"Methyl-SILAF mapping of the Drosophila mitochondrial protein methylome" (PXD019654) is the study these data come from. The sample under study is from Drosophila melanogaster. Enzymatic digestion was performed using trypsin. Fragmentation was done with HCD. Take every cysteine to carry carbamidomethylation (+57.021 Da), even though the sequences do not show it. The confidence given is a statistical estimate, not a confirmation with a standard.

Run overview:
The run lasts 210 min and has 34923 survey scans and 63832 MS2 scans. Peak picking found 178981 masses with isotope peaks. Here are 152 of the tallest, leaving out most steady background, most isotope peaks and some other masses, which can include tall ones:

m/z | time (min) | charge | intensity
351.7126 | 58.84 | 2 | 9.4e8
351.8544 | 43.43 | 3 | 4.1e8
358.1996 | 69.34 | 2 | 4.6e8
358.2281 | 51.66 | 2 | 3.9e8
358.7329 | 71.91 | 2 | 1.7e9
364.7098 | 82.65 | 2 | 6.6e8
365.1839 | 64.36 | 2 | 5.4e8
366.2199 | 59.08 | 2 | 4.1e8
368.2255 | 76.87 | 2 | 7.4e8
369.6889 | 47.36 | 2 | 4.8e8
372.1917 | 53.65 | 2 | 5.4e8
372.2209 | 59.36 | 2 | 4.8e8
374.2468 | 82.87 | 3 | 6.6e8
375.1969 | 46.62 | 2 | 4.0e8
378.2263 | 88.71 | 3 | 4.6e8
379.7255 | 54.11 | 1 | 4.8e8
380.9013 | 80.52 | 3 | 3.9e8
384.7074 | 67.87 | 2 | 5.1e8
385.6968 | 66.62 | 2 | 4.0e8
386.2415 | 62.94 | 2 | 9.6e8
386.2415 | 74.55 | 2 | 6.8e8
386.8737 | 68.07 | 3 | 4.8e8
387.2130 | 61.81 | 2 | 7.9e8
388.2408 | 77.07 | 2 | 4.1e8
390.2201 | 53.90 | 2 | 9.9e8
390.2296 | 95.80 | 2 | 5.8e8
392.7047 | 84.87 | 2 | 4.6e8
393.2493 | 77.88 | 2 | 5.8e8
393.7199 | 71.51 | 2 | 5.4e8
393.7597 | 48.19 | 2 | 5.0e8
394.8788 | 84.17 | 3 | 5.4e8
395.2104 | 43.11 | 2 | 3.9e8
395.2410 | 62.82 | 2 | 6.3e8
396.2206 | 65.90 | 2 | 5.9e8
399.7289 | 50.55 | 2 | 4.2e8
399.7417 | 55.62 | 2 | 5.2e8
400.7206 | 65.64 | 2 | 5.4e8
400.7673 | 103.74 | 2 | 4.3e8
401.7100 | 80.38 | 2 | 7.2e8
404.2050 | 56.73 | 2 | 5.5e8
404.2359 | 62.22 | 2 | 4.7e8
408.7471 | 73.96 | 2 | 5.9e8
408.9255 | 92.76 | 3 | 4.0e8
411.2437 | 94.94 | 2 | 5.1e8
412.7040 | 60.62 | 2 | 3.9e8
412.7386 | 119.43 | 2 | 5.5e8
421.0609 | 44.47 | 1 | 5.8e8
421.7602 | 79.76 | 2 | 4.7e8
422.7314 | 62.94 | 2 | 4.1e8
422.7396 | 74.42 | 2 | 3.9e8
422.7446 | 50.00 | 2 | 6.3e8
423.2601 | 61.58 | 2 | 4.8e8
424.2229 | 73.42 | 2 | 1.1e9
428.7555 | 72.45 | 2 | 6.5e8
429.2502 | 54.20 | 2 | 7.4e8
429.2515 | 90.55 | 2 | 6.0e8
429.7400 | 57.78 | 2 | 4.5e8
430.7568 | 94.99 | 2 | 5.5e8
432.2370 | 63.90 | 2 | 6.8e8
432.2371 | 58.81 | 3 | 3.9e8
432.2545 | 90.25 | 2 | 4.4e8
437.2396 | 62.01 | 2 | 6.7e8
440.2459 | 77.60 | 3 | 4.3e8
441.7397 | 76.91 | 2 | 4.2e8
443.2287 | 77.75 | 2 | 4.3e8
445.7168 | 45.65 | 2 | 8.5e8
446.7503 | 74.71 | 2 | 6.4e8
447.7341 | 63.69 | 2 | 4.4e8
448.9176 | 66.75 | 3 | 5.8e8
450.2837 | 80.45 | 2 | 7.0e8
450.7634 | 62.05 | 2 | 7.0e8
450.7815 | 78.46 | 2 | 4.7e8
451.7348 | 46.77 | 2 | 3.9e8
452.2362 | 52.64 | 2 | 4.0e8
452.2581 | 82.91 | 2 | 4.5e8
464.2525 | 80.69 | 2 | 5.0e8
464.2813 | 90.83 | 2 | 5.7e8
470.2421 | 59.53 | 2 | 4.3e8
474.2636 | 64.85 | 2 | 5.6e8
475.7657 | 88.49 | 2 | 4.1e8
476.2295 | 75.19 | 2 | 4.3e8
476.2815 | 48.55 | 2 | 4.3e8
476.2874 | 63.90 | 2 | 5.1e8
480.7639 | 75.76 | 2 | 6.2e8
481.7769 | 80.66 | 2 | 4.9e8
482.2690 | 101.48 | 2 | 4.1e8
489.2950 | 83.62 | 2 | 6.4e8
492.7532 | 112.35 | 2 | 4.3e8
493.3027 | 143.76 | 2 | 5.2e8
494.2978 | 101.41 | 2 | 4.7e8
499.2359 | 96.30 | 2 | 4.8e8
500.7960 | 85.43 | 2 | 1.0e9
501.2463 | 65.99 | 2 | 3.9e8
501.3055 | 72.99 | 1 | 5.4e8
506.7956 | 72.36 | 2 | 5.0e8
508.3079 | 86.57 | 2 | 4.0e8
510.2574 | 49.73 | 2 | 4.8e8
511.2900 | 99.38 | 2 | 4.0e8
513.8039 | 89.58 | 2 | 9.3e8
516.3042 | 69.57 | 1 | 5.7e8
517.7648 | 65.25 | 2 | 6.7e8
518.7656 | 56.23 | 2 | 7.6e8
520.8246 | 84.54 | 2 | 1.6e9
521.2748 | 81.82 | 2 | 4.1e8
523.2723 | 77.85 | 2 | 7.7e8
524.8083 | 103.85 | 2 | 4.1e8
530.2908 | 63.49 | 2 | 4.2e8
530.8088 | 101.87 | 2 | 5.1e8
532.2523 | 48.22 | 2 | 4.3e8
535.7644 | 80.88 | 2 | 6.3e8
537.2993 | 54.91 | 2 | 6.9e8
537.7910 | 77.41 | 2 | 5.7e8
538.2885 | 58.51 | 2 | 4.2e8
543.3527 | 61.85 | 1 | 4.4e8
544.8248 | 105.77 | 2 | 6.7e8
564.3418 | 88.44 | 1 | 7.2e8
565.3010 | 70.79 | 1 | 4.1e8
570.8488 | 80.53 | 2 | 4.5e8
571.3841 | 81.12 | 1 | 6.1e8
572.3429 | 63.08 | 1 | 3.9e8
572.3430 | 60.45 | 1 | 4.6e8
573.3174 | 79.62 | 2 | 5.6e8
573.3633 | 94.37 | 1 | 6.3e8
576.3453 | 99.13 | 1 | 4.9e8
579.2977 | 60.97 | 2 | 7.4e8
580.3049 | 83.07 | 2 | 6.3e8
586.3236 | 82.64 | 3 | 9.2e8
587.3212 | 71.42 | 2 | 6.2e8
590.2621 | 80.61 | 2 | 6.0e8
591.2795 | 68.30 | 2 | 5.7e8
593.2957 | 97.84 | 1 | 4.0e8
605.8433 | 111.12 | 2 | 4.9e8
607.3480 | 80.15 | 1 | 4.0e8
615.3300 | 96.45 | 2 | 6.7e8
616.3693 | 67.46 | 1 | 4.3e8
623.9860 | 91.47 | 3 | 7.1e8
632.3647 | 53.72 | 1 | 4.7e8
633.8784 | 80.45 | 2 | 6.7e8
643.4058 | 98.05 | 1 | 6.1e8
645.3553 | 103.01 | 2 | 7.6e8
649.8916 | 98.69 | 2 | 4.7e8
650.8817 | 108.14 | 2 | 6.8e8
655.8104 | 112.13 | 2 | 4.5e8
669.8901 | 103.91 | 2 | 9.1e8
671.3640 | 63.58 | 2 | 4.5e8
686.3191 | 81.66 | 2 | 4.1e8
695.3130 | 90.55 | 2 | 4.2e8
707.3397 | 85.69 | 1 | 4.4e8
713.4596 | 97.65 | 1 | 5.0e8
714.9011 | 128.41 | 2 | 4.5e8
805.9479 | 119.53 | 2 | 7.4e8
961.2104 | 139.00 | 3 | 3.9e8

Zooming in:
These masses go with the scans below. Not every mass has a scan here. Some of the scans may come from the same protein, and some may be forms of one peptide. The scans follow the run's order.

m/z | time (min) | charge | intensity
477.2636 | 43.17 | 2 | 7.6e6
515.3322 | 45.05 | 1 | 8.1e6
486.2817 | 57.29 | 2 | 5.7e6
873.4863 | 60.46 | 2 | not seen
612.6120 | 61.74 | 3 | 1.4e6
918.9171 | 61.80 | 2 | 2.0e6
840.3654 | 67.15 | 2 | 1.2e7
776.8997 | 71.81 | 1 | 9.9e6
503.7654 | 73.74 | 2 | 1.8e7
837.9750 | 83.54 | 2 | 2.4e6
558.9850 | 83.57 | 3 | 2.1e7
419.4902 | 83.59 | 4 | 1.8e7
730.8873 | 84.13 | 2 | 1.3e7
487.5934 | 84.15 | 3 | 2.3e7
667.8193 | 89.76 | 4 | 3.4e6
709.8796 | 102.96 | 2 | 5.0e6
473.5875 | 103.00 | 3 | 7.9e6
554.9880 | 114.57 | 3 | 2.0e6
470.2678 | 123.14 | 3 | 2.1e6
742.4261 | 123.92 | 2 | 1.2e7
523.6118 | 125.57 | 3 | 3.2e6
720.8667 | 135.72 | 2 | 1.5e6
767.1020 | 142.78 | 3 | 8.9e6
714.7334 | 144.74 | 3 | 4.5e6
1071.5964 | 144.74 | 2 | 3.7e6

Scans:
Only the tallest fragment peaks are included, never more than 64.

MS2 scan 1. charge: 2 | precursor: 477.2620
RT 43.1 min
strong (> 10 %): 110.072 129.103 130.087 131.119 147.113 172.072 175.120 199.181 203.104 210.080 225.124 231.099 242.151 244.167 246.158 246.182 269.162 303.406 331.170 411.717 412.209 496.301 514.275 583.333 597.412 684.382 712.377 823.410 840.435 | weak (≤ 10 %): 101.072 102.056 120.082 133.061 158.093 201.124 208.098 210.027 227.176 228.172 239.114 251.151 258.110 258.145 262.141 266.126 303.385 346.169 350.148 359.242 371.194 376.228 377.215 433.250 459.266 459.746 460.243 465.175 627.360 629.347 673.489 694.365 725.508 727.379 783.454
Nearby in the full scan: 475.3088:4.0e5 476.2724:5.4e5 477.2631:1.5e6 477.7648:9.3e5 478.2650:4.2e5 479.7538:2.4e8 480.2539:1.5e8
Possible identities: {"LQESHLAR": "near certain"}
From: Protein MIX23 (Ccdc58, Q9VW41)
Peak annotations:
* 101.072 = imm Q
* 102.056 = imm E
* 110.072 = imm H
* 158.093 = y1-NH3+
* 175.120 = y1+
* 225.124 = b2-NH3+
* 242.151 = b2+
* 246.158 = y2+
* 359.242 = y3+
* 371.194 = b3+
* 411.717 = y7-H2O++
* 412.209 = y7-NH3++
* 496.301 = y4+
* 583.333 = y5+
* 694.365 = y6-H2O+
* 712.377 = y6+
* 823.410 = y7-NH3+
* 840.435 = y7+

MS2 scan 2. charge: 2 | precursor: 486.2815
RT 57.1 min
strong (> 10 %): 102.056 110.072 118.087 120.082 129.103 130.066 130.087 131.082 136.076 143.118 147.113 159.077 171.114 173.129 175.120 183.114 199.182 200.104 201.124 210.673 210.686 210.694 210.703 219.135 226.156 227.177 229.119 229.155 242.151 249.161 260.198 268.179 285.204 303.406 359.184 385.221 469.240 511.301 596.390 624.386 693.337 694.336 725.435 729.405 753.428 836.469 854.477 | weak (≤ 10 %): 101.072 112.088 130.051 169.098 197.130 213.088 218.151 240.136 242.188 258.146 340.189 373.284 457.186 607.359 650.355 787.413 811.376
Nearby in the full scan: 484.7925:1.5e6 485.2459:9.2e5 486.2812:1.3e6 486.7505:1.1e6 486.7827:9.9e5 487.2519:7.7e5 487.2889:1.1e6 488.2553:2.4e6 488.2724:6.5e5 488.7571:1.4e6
Possible identities: {"KRPELETV": "near certain"}
From: Sideroflexin-1-3 (Sfxn1-3, Q9VN13)
Peak annotations:
* 102.056 = imm E
* 112.088 = imm R-NH3
* 118.087 = y1+
* 201.124 = y2-H2O+
* 219.135 = y2+
* 268.179 = b2-NH3+
* 285.204 = b2+
* 340.189 = internal PEL
* 511.301 = b4+
* 596.390 = a5+
* 607.359 = b5-NH3+
* 624.386 = b5+
* 725.435 = a6+
* 753.428 = b6+
* 836.469 = b7-H2O+
* 854.477 = b7+

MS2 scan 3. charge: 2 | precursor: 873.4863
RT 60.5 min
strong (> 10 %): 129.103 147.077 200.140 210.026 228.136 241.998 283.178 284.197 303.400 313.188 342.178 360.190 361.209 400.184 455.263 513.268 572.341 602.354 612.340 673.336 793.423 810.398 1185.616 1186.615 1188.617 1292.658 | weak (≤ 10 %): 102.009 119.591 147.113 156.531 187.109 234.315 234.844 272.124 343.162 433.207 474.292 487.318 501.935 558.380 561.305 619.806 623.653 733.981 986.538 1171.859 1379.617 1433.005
Possible identities: unknown

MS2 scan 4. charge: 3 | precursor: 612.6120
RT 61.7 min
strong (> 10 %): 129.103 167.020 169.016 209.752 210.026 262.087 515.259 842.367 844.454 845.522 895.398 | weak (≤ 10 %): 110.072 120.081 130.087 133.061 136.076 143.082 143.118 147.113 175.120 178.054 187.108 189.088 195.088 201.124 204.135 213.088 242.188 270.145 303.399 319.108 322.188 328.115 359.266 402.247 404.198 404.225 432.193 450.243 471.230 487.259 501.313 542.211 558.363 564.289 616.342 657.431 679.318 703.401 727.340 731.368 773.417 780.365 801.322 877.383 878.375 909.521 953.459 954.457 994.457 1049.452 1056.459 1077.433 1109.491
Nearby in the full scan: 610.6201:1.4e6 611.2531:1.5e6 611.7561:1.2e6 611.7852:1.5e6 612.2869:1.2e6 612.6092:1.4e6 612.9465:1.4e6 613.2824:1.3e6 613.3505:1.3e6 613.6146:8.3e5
Possible identities: {"RETQPDDVDTDNQFR": "near certain"}
From: Protein MIX23 (Ccdc58, Q9VW41)
Peak annotations:
* 120.081 = imm F
* 175.120 = y1+
* 322.188 = y2+
* 328.115 = internal PDD
* 450.243 = y3+
* 515.259 = b4+
* 542.211 = internal PDDVD
* 564.289 = y4+
* 679.318 = y5+
* 727.340 = b6+
* 780.365 = y6+
* 842.367 = b7+
* 877.383 = y7-H2O+
* 878.375 = y7-NH3+
* 895.398 = y7+
* 994.457 = y8+
* 1056.459 = b9+
* 1109.491 = y9+

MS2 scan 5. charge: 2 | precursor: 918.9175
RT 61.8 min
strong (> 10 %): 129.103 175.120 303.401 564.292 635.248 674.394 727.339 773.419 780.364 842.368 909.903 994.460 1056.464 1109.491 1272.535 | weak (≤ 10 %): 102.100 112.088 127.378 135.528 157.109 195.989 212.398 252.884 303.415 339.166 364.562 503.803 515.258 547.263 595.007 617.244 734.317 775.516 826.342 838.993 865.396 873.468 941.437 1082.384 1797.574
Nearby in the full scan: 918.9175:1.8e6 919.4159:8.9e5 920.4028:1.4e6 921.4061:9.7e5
Possible identities: {"RETQPDDVDTDNQFR picked at isotope +1": "near certain"}
From: Protein MIX23 (Ccdc58, Q9VW41)
Peak annotations:
* 112.088 = imm R-NH3
* 157.109 = y1-H2O+
* 175.120 = y1+
* 515.258 = b4+
* 547.263 = y4-NH3+
* 564.292 = y4+
* 727.339 = b6+
* 780.364 = y6+
* 842.368 = b7+
* 909.903 = parent-NH3++
* 941.437 = b8+
* 994.460 = y8+
* 1056.464 = b9+
* 1109.491 = y9+
* 1272.535 = b11+

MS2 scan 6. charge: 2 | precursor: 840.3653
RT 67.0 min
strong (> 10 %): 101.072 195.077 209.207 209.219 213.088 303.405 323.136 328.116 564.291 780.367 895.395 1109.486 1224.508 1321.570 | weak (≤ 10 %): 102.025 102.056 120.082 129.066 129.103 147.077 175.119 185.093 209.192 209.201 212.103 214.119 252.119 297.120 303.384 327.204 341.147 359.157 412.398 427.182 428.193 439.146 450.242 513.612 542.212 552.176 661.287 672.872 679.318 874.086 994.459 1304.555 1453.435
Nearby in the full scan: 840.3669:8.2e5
Against scan 4, this peptide measures about 156.10 Da lighter. Shared peaks include that scan's y1+, y3+, y4+, y5+, y6+, y7+, y8+ and y9+. Shifted by that mass: that scan's b4+ to 359.157 (b3+ here).
Possible identities: {"ETQPDDVDTDNQFR": "near certain"}
From: Protein MIX23 (Ccdc58, Q9VW41)
Peak annotations:
* 101.072 = imm Q
* 102.056 = a1+
* 120.082 = imm F
* 175.119 = y1+
* 213.088 = b2-H2O+
* 328.116 = internal PDD
* 341.147 = b3-H2O+
* 359.157 = b3+
* 427.182 = internal PDDV
* 450.242 = y3+
* 542.212 = internal PDDVD
* 564.291 = y4+
* 661.287 = y11++
* 679.318 = y5+
* 780.367 = y6+
* 895.395 = y7+
* 994.459 = y8+
* 1109.486 = y9+
* 1224.508 = y10+
* 1304.555 = y11-NH3+
* 1321.570 = y11+

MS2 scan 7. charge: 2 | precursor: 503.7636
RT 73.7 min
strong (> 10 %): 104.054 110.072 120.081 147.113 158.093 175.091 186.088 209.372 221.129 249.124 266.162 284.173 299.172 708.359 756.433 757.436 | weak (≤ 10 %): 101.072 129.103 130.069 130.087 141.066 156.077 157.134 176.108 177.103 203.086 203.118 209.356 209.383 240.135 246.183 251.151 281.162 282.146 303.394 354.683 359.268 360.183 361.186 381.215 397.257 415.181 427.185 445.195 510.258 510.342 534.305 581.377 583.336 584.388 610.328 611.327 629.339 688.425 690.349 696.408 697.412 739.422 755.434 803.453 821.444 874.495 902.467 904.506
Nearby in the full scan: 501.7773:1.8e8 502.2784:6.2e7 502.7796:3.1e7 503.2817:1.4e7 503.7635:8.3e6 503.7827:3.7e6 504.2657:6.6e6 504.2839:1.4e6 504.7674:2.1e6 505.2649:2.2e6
Possible identities: {"NALPTESFK": "near certain"}
From: Protein MIX23 (Ccdc58, Q9VW41)
Peak annotations:
* 120.081 = imm F
* 129.103 = y1-H2O+
* 130.087 = y1-NH3+
* 147.113 = y1+
* 158.093 = a2+
* 186.088 = b2+
* 281.162 = b3-H2O+
* 282.146 = b3-NH3+
* 299.172 = b3+
* 354.683 = y6++
* 381.215 = y3+
* 415.181 = internal PTES
* 510.258 = y4+
* 690.349 = y6-H2O+
* 708.359 = y6+
* 821.444 = y7+

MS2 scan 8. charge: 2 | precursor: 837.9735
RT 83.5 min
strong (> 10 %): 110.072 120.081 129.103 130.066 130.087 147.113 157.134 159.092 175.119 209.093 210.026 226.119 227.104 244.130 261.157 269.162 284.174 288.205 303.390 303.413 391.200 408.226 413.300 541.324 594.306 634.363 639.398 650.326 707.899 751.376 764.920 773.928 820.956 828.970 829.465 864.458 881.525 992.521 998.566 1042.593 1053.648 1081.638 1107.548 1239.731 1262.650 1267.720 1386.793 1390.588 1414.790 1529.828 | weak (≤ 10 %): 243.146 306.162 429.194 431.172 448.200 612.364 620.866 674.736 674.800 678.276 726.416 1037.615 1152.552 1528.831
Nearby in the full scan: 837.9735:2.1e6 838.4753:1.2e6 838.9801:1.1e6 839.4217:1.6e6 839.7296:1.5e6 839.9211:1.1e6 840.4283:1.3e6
Possible identities: {"KKRPELETVWFNK": "near certain"}
From: Sideroflexin-1-3 (Sfxn1-3, Q9VN13)
Peak annotations:
* 120.081 = imm F
* 129.103 = y1-H2O+
* 130.087 = y1-NH3+
* 147.113 = y1+
* 159.092 = imm W
* 209.093 = internal PE-H2O
* 227.104 = internal PE
* 243.146 = y2-H2O+
* 244.130 = y2-NH3+
* 261.157 = y2+
* 391.200 = y3-NH3+
* 408.226 = y3+
* 413.300 = b3+
* 448.200 = internal WFN
* 541.324 = b9++
* 594.306 = y4+
* 634.363 = b10++
* 639.398 = b5+
* 707.899 = b11++
* 764.920 = b12++
* 773.928 = y12++
* 828.970 = parent-H2O++
* 829.465 = parent-NH3++
* 881.525 = b7+
* 1053.648 = a9+
* 1081.638 = b9+
* 1239.731 = a10+
* 1262.650 = y10+
* 1267.720 = b10+
* 1386.793 = a11+
* 1414.790 = b11+
* 1528.831 = b12+
* 1529.828 = y12-NH3+

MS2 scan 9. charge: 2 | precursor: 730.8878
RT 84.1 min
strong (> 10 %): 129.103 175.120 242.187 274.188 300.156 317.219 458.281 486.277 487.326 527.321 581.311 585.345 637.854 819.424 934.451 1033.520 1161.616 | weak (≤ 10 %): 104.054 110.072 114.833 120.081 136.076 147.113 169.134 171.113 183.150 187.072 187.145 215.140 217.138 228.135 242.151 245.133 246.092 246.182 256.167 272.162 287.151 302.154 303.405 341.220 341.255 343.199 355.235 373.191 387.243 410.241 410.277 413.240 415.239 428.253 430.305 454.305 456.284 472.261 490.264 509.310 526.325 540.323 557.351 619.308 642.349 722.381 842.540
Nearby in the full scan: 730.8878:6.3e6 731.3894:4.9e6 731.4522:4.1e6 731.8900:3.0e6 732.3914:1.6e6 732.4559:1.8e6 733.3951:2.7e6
Possible identities: {"ADIKVDSLESEVR": "near certain"}
From: Sideroflexin-1-3 (Sfxn1-3, Q9VN13)
Peak annotations:
* 175.120 = y1+
* 187.072 = b2+
* 242.187 = internal IK
* 272.162 = a3+
* 274.188 = y2+
* 300.156 = b3+
* 341.255 = internal IKV
* 343.199 = internal KVD
* 410.241 = b4-H2O+
* 428.253 = b4+
* 456.284 = internal DIKV
* 490.264 = y4+
* 509.310 = b5-H2O+
* 527.321 = b5+
* 581.311 = y10++
* 619.308 = y5+
* 637.854 = y11++
* 642.349 = b6+
* 819.424 = y7+
* 934.451 = y8+
* 1033.520 = y9+
* 1161.616 = y10+

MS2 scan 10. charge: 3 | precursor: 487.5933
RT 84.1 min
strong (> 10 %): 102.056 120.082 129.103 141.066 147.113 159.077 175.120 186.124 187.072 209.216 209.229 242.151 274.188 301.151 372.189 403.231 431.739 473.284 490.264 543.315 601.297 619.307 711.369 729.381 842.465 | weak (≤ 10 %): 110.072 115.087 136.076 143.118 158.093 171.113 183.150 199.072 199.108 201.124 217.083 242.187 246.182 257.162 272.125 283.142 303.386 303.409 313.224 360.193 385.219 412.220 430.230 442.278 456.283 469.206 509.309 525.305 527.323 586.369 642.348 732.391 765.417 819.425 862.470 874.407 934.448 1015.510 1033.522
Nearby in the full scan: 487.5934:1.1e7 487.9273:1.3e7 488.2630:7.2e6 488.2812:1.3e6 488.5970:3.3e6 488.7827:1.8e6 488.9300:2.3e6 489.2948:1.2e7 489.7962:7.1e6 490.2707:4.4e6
Same neutral mass as scan 9, in a different charge state and at about the same time. Shared peaks include scan 9's b6+, y1+, y2+, y4+, y5+, y7+, y8+ and y9+.
Possible identities: {"ADIKVDSLESEVR": "near certain"}
From: Sideroflexin-1-3 (Sfxn1-3, Q9VN13)
Peak annotations:
* 102.056 = imm E
* 158.093 = y1-NH3+
* 159.077 = a2+
* 175.120 = y1+
* 187.072 = b2+
* 199.072 = internal ES-H2O
* 201.124 = internal SL
* 217.083 = internal ES
* 242.187 = internal IK
* 257.162 = y2-NH3+
* 274.188 = y2+
* 301.151 = y5-H2O++
* 385.219 = y3-H2O+
* 403.231 = y3+
* 430.230 = internal KVDS
* 456.283 = internal DIKV
* 490.264 = y4+
* 509.309 = b5-H2O+
* 527.323 = b5+
* 601.297 = y5-H2O+
* 619.307 = y5+
* 642.348 = b6+
* 711.369 = b7-H2O+
* 729.381 = b7+
* 732.391 = y6+
* 819.425 = y7+
* 842.465 = b8+
* 934.448 = y8+
* 1015.510 = y9-H2O+
* 1033.522 = y9+

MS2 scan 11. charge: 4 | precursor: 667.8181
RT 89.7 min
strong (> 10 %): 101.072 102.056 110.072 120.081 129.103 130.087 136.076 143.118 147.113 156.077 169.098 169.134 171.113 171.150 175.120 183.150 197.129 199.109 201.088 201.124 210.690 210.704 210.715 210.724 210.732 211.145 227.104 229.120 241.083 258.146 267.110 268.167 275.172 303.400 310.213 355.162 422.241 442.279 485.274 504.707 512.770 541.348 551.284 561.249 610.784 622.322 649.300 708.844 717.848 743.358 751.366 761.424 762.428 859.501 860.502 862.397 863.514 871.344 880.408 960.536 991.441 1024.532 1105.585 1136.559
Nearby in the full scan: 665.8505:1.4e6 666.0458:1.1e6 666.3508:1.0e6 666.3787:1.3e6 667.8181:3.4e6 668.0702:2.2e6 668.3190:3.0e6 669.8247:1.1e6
Possible identities: {"HEETSTADHIVLTPEQEEAEFQK": "near certain"}
From: Small ribosomal subunit protein mS26 (mRpS26, Q9VVN2)
Peak annotations:
* 101.072 = imm Q
* 102.056 = imm E
* 110.072 = imm H
* 120.081 = imm F
* 129.103 = y1-H2O+
* 130.087 = y1-NH3+
* 147.113 = y1+
* 258.146 = y2-NH3+
* 267.110 = b2+
* 275.172 = y2+
* 355.162 = internal PEQ
* 422.241 = y3+
* 504.707 = b9++
* 551.284 = y4+
* 561.249 = b10++
* 610.784 = b11++
* 622.322 = y5+
* 708.844 = b13-H2O++
* 717.848 = b13++
* 751.366 = y6+
* 862.397 = y7-H2O+
* 871.344 = b8+
* 880.408 = y7+
* 991.441 = y8-NH3+

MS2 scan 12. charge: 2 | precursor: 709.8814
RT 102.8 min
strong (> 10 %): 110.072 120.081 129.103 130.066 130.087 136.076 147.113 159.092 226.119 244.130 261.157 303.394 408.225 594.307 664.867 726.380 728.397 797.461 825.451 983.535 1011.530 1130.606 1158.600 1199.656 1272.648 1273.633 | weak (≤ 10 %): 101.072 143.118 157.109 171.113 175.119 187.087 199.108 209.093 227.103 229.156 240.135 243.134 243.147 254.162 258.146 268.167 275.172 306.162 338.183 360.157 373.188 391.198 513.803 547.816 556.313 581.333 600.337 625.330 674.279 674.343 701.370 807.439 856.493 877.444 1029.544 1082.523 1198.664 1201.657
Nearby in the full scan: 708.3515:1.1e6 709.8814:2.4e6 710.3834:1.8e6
Against scan 8, the neutral mass is about 256.18 Da lighter. Shared peaks include scan 8's y1+, y2+, y3+ and y4+. Shifted by that mass: that scan's b7+ to 625.330 (b5+ here), b9+ to 825.451 (b7+ here), b10+ to 1011.530 (b8+ here), b11+ to 1158.600 (b9+ here), b12+ to 1272.648 (b10+ here).
Possible identities: {"RPELETVWFNK": "near certain"}
From: Sideroflexin-1-3 (Sfxn1-3, Q9VN13)
Peak annotations:
* 120.081 = imm F
* 129.103 = y1-H2O+
* 130.087 = y1-NH3+
* 147.113 = y1+
* 159.092 = imm W
* 199.108 = internal PE-CO
* 209.093 = internal PE-H2O
* 227.103 = internal PE
* 243.134 = internal EL
* 243.147 = y2-H2O+
* 244.130 = y2-NH3+
* 254.162 = b2+
* 261.157 = y2+
* 391.198 = y3-NH3+
* 408.225 = y3+
* 594.307 = y4+
* 625.330 = b5+
* 701.370 = parent-NH3++
* 726.380 = b6+
* 797.461 = a7+
* 807.439 = b7-H2O+
* 825.451 = b7+
* 983.535 = a8+
* 1011.530 = b8+
* 1130.606 = a9+
* 1158.600 = b9+
* 1272.648 = b10+

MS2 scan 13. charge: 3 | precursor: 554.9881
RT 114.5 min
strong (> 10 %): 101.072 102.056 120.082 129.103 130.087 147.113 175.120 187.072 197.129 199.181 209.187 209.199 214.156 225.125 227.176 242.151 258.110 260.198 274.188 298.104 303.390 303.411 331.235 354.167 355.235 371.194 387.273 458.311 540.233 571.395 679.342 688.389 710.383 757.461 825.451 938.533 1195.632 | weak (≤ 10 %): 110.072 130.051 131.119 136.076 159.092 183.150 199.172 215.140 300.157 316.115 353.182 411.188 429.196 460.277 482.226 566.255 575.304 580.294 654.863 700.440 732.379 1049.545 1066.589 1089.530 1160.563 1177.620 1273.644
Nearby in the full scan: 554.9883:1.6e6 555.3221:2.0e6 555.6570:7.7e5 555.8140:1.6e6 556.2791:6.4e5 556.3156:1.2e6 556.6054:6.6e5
Possible identities: {"ILQLEQIHIDEAIK": "near certain"}
From: RE18748p (Mterf4, Q8SXK0)
Peak annotations:
* 101.072 = imm Q
* 102.056 = imm E
* 110.072 = imm H
* 129.103 = y1-H2O+
* 130.087 = y1-NH3+
* 147.113 = y1+
* 199.181 = a2+
* 227.176 = b2+
* 260.198 = y2+
* 298.104 = internal DEA-H2O
* 316.115 = internal DEA
* 331.235 = y3+
* 353.182 = internal QLE-H2O
* 355.235 = b3+
* 371.194 = internal QLE
* 429.196 = internal IDEA
* 460.277 = y4+
* 575.304 = y5+
* 654.863 = y11++
* 688.389 = y6+
* 710.383 = y12-NH3++
* 825.451 = y7+
* 938.533 = y8+
* 1066.589 = y9+
* 1177.620 = y10-H2O+
* 1195.632 = y10+

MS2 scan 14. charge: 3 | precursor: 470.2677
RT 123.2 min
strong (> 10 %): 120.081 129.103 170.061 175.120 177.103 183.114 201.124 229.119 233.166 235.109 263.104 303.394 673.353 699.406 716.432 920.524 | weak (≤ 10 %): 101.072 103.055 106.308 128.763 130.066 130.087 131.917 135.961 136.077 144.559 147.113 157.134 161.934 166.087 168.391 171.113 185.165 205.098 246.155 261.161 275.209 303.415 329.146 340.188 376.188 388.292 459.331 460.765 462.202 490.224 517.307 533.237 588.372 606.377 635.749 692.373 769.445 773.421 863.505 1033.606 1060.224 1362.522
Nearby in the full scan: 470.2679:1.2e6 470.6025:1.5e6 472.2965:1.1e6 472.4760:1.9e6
Possible identities: {"LDFLGFQEALKK": "near certain"}
From: Protein MIX23 (Ccdc58, Q9VW41)
Peak annotations:
* 101.072 = imm Q
* 120.081 = imm F
* 129.103 = y1-H2O+
* 130.087 = y1-NH3+
* 147.113 = y1+
* 171.113 = internal LG
* 177.103 = internal GF-CO
* 201.124 = a2+
* 205.098 = internal GF
* 229.119 = b2+
* 233.166 = internal FL-CO
* 235.109 = internal DF-CO
* 261.161 = internal FL
* 263.104 = internal DF
* 275.209 = y2+
* 329.146 = internal QEA
* 376.188 = b3+
* 388.292 = y3+
* 459.331 = y4+
* 460.765 = y8++
* 462.202 = internal GFQE
* 517.307 = y9++
* 588.372 = y5+
* 699.406 = y6-NH3+
* 716.432 = y6+
* 863.505 = y7+
* 920.524 = y8+
* 1033.606 = y9+

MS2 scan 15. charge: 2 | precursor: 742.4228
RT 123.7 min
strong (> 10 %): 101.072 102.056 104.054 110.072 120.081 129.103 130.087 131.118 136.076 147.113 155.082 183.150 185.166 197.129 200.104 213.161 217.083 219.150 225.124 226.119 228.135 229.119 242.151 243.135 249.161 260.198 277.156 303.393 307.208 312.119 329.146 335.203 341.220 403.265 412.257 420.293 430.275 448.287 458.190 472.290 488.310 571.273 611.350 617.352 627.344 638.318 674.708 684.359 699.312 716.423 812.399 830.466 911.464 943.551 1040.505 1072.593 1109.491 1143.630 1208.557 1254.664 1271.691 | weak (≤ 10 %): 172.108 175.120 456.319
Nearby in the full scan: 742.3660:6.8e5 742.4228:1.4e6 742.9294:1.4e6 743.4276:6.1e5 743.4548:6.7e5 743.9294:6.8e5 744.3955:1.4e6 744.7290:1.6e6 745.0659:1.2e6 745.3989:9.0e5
Possible identities: {"VLQAELNVEDIIK": "near certain"}
From: Protein MIX23 (Ccdc58, Q9VW41)
Peak annotations:
* 101.072 = imm Q
* 102.056 = imm E
* 129.103 = y1-H2O+
* 130.087 = y1-NH3+
* 147.113 = y1+
* 172.108 = internal QA-CO
* 185.166 = a2+
* 200.104 = internal QA
* 213.161 = b2+
* 225.124 = internal EL-H2O
* 228.135 = internal LN
* 229.119 = internal VE
* 242.151 = internal LQ
* 243.135 = internal EL
* 260.198 = y2+
* 329.146 = internal QAE
* 341.220 = b3+
* 412.257 = b4+
* 458.190 = internal NVED
* 488.310 = y4+
* 617.352 = y5+
* 627.344 = y11-H2O++
* 716.423 = y6+
* 830.466 = y7+
* 943.551 = y8+
* 1072.593 = y9+
* 1143.630 = y10+
* 1254.664 = y11-NH3+
* 1271.691 = y11+

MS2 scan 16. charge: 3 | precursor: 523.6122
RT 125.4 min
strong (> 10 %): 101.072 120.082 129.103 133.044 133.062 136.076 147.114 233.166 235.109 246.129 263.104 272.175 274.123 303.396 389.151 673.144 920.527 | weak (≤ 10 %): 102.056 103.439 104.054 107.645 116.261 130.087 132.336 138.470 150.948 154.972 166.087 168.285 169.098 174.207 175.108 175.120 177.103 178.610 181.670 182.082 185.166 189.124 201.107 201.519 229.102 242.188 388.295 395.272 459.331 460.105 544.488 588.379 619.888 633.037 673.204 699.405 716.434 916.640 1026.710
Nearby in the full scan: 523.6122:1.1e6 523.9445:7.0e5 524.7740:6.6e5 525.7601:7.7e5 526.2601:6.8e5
Compared with scan 14, this peptide measures about 160.03 Da heavier. Recurring here: that scan's y1+, y3+, y4+, y5+, y6+ and y8+. Moved by the same mass: that scan's b2+ to 389.151 (b3+ here).
Possible identities: {"CLDFLGFQEALKK": "near certain"}
From: Protein MIX23 (Ccdc58, Q9VW41)
Peak annotations:
* 101.072 = imm Q
* 102.056 = imm E
* 120.082 = imm F
* 129.103 = y1-H2O+
* 130.087 = y1-NH3+
* 133.044 = a1+
* 147.114 = y1+
* 246.129 = a2+
* 274.123 = b2+
* 388.295 = y3+
* 389.151 = b3+
* 459.331 = y4+
* 588.379 = y5+
* 699.405 = y6-NH3+
* 716.434 = y6+
* 920.527 = y8+

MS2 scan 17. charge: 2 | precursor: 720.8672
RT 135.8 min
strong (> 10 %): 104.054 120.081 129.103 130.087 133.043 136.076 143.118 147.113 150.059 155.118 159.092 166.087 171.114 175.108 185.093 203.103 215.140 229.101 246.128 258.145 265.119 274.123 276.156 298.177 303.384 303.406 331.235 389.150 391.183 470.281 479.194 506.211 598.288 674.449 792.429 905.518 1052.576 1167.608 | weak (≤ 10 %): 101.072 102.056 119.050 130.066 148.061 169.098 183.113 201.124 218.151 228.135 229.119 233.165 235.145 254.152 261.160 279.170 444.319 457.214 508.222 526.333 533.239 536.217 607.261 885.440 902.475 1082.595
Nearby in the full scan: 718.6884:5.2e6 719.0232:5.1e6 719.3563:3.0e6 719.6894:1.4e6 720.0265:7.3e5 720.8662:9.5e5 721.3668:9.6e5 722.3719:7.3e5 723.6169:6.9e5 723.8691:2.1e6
Compared with scan 16, this peptide measures about 128.09 Da lighter. Shared peaks include that scan's b2+, b3+ and y1+. Moved by the same mass: scan 16's y4+ to 331.235 (y3+ here), y8+ to 792.429 (y7+ here).
Possible identities: {"CLDFLGFQEALK": "near certain"}
From: Protein MIX23 (Ccdc58, Q9VW41)
Peak annotations:
* 101.072 = imm Q
* 102.056 = imm E
* 120.081 = imm F
* 129.103 = y1-H2O+
* 130.087 = y1-NH3+
* 133.043 = a1+
* 147.113 = y1+
* 246.128 = a2+
* 274.123 = b2+
* 331.235 = y3+
* 389.150 = b3+
* 508.222 = a4+
* 536.217 = b4+
* 792.429 = y7+
* 905.518 = y8+
* 1052.576 = y9+
* 1167.608 = y10+

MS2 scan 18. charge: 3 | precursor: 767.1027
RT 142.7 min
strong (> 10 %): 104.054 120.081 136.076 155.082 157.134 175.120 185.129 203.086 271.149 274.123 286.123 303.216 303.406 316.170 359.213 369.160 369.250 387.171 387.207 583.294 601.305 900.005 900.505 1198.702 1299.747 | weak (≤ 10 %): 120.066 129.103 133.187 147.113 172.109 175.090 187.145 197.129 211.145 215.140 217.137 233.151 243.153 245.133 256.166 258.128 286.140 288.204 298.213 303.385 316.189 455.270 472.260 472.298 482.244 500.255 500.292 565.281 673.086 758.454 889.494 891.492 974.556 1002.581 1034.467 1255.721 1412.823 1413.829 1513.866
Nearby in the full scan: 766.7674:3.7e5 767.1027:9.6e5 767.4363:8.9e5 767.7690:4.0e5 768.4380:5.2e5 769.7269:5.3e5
Possible identities: {"IAMAIPGMTLTPVLMNVLEKR picked at isotope +1": "near certain"}
From: Sideroflexin-1-3 (Sfxn1-3, Q9VN13)
Peak annotations:
* 104.054 = imm M
* 155.082 = internal PG
* 157.134 = a2+
* 175.090 = internal AM-CO
* 175.120 = y1+
* 185.129 = b2+
* 187.145 = internal TL-CO
* 197.129 = internal PV
* 203.086 = internal AM
* 211.145 = internal IP
* 215.140 = internal TL
* 217.137 = internal LM-CO
* 245.133 = internal LM
* 274.123 = internal AMA
* 286.123 = internal PGM
* 303.216 = y2+
* 316.170 = b3+
* 316.189 = internal TLT
* 359.213 = a4+
* 387.171 = internal PGMT
* 387.207 = b4+
* 472.298 = a5+
* 500.255 = internal PGMTL
* 500.292 = b5+
* 601.305 = internal PGMTLT
* 758.454 = y6+
* 889.494 = y7+
* 891.492 = y16-NH3++
* 900.005 = y16++
* 900.505 = y16++ M+1
* 1002.581 = y8+
* 1198.702 = y10+
* 1299.747 = y11+
* 1412.823 = y12+
* 1413.829 = y12+ M+1

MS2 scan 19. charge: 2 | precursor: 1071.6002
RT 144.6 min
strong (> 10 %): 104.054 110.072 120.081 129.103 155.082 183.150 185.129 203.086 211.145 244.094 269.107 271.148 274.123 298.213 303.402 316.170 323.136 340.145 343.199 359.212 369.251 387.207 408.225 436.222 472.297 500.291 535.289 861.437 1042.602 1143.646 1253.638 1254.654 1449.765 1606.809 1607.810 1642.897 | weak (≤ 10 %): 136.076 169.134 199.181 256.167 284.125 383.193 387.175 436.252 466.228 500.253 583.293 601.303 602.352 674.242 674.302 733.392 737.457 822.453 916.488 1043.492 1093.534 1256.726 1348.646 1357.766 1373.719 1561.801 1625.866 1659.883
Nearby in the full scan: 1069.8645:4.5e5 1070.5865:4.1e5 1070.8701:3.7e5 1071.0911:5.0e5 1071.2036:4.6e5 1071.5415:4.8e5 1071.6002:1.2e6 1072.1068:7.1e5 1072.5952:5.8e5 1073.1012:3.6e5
Possible identities: {"IAMAIPGMTLTPVLMNVLEK": "near certain"}
From: Sideroflexin-1-3 (Sfxn1-3, Q9VN13)
Peak annotations:
* 104.054 = imm M
* 129.103 = y1-H2O+
* 185.129 = b2+
* 274.123 = internal AMA
* 316.170 = b3+
* 359.212 = a4+
* 387.207 = b4+
* 472.297 = a5+
* 500.253 = internal PGMTL
* 500.291 = b5+
* 601.303 = internal PGMTLT
* 602.352 = y5+
* 733.392 = y6+
* 1042.602 = y9+
* 1143.646 = y10+
* 1256.726 = y11+
* 1625.866 = y15-NH3+
* 1642.897 = y15+

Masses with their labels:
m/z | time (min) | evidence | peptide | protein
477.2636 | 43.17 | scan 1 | LQESHLAR | Ccdc58
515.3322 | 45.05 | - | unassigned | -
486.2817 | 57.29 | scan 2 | KRPELETV | Sfxn1-3
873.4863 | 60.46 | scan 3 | unassigned | -
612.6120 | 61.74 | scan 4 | RETQPDDVDTDNQFR | Ccdc58
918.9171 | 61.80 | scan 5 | RETQPDDVDTDNQFR picked at isotope +1 | Ccdc58
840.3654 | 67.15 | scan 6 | ETQPDDVDTDNQFR | Ccdc58
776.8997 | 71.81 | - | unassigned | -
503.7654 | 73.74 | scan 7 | NALPTESFK | Ccdc58
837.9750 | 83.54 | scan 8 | KKRPELETVWFNK | Sfxn1-3
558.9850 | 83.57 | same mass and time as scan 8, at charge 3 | KKRPELETVWFNK | Sfxn1-3
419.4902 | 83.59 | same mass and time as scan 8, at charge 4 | KKRPELETVWFNK | Sfxn1-3
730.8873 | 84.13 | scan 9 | ADIKVDSLESEVR | Sfxn1-3
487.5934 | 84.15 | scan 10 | ADIKVDSLESEVR | Sfxn1-3
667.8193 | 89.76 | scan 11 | HEETSTADHIVLTPEQEEAEFQK | mRpS26
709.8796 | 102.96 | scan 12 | RPELETVWFNK | Sfxn1-3
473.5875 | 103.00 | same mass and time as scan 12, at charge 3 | RPELETVWFNK | Sfxn1-3
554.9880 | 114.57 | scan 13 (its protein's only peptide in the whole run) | ILQLEQIHIDEAIK | Mterf4 (rests on one peptide)
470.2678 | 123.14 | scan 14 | LDFLGFQEALKK | Ccdc58
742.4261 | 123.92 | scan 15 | VLQAELNVEDIIK | Ccdc58
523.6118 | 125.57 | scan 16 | CLDFLGFQEALKK | Ccdc58
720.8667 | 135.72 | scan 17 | CLDFLGFQEALK | Ccdc58
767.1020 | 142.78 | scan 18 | IAMAIPGMTLTPVLMNVLEKR picked at isotope +1 | Sfxn1-3
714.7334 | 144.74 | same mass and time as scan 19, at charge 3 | IAMAIPGMTLTPVLMNVLEK | Sfxn1-3
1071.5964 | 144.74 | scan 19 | IAMAIPGMTLTPVLMNVLEK | Sfxn1-3

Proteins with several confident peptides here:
- Scans 1, 4, 5, 6, 7, 14, 15, 16 and 17: 8 peptides of Protein MIX23 (Ccdc58, Q9VW41). These scans cover residues 5-17, 30-38, 54-61, 83-97 and 105-117 of its 136 residues.
- Scans 2, 8, 9, 10, 12, 18 and 19: 6 peptides of Sideroflexin-1-3 (Sfxn1-3, Q9VN13). These scans cover residues 233-253, 290-302 and 307-319 of its 321 residues.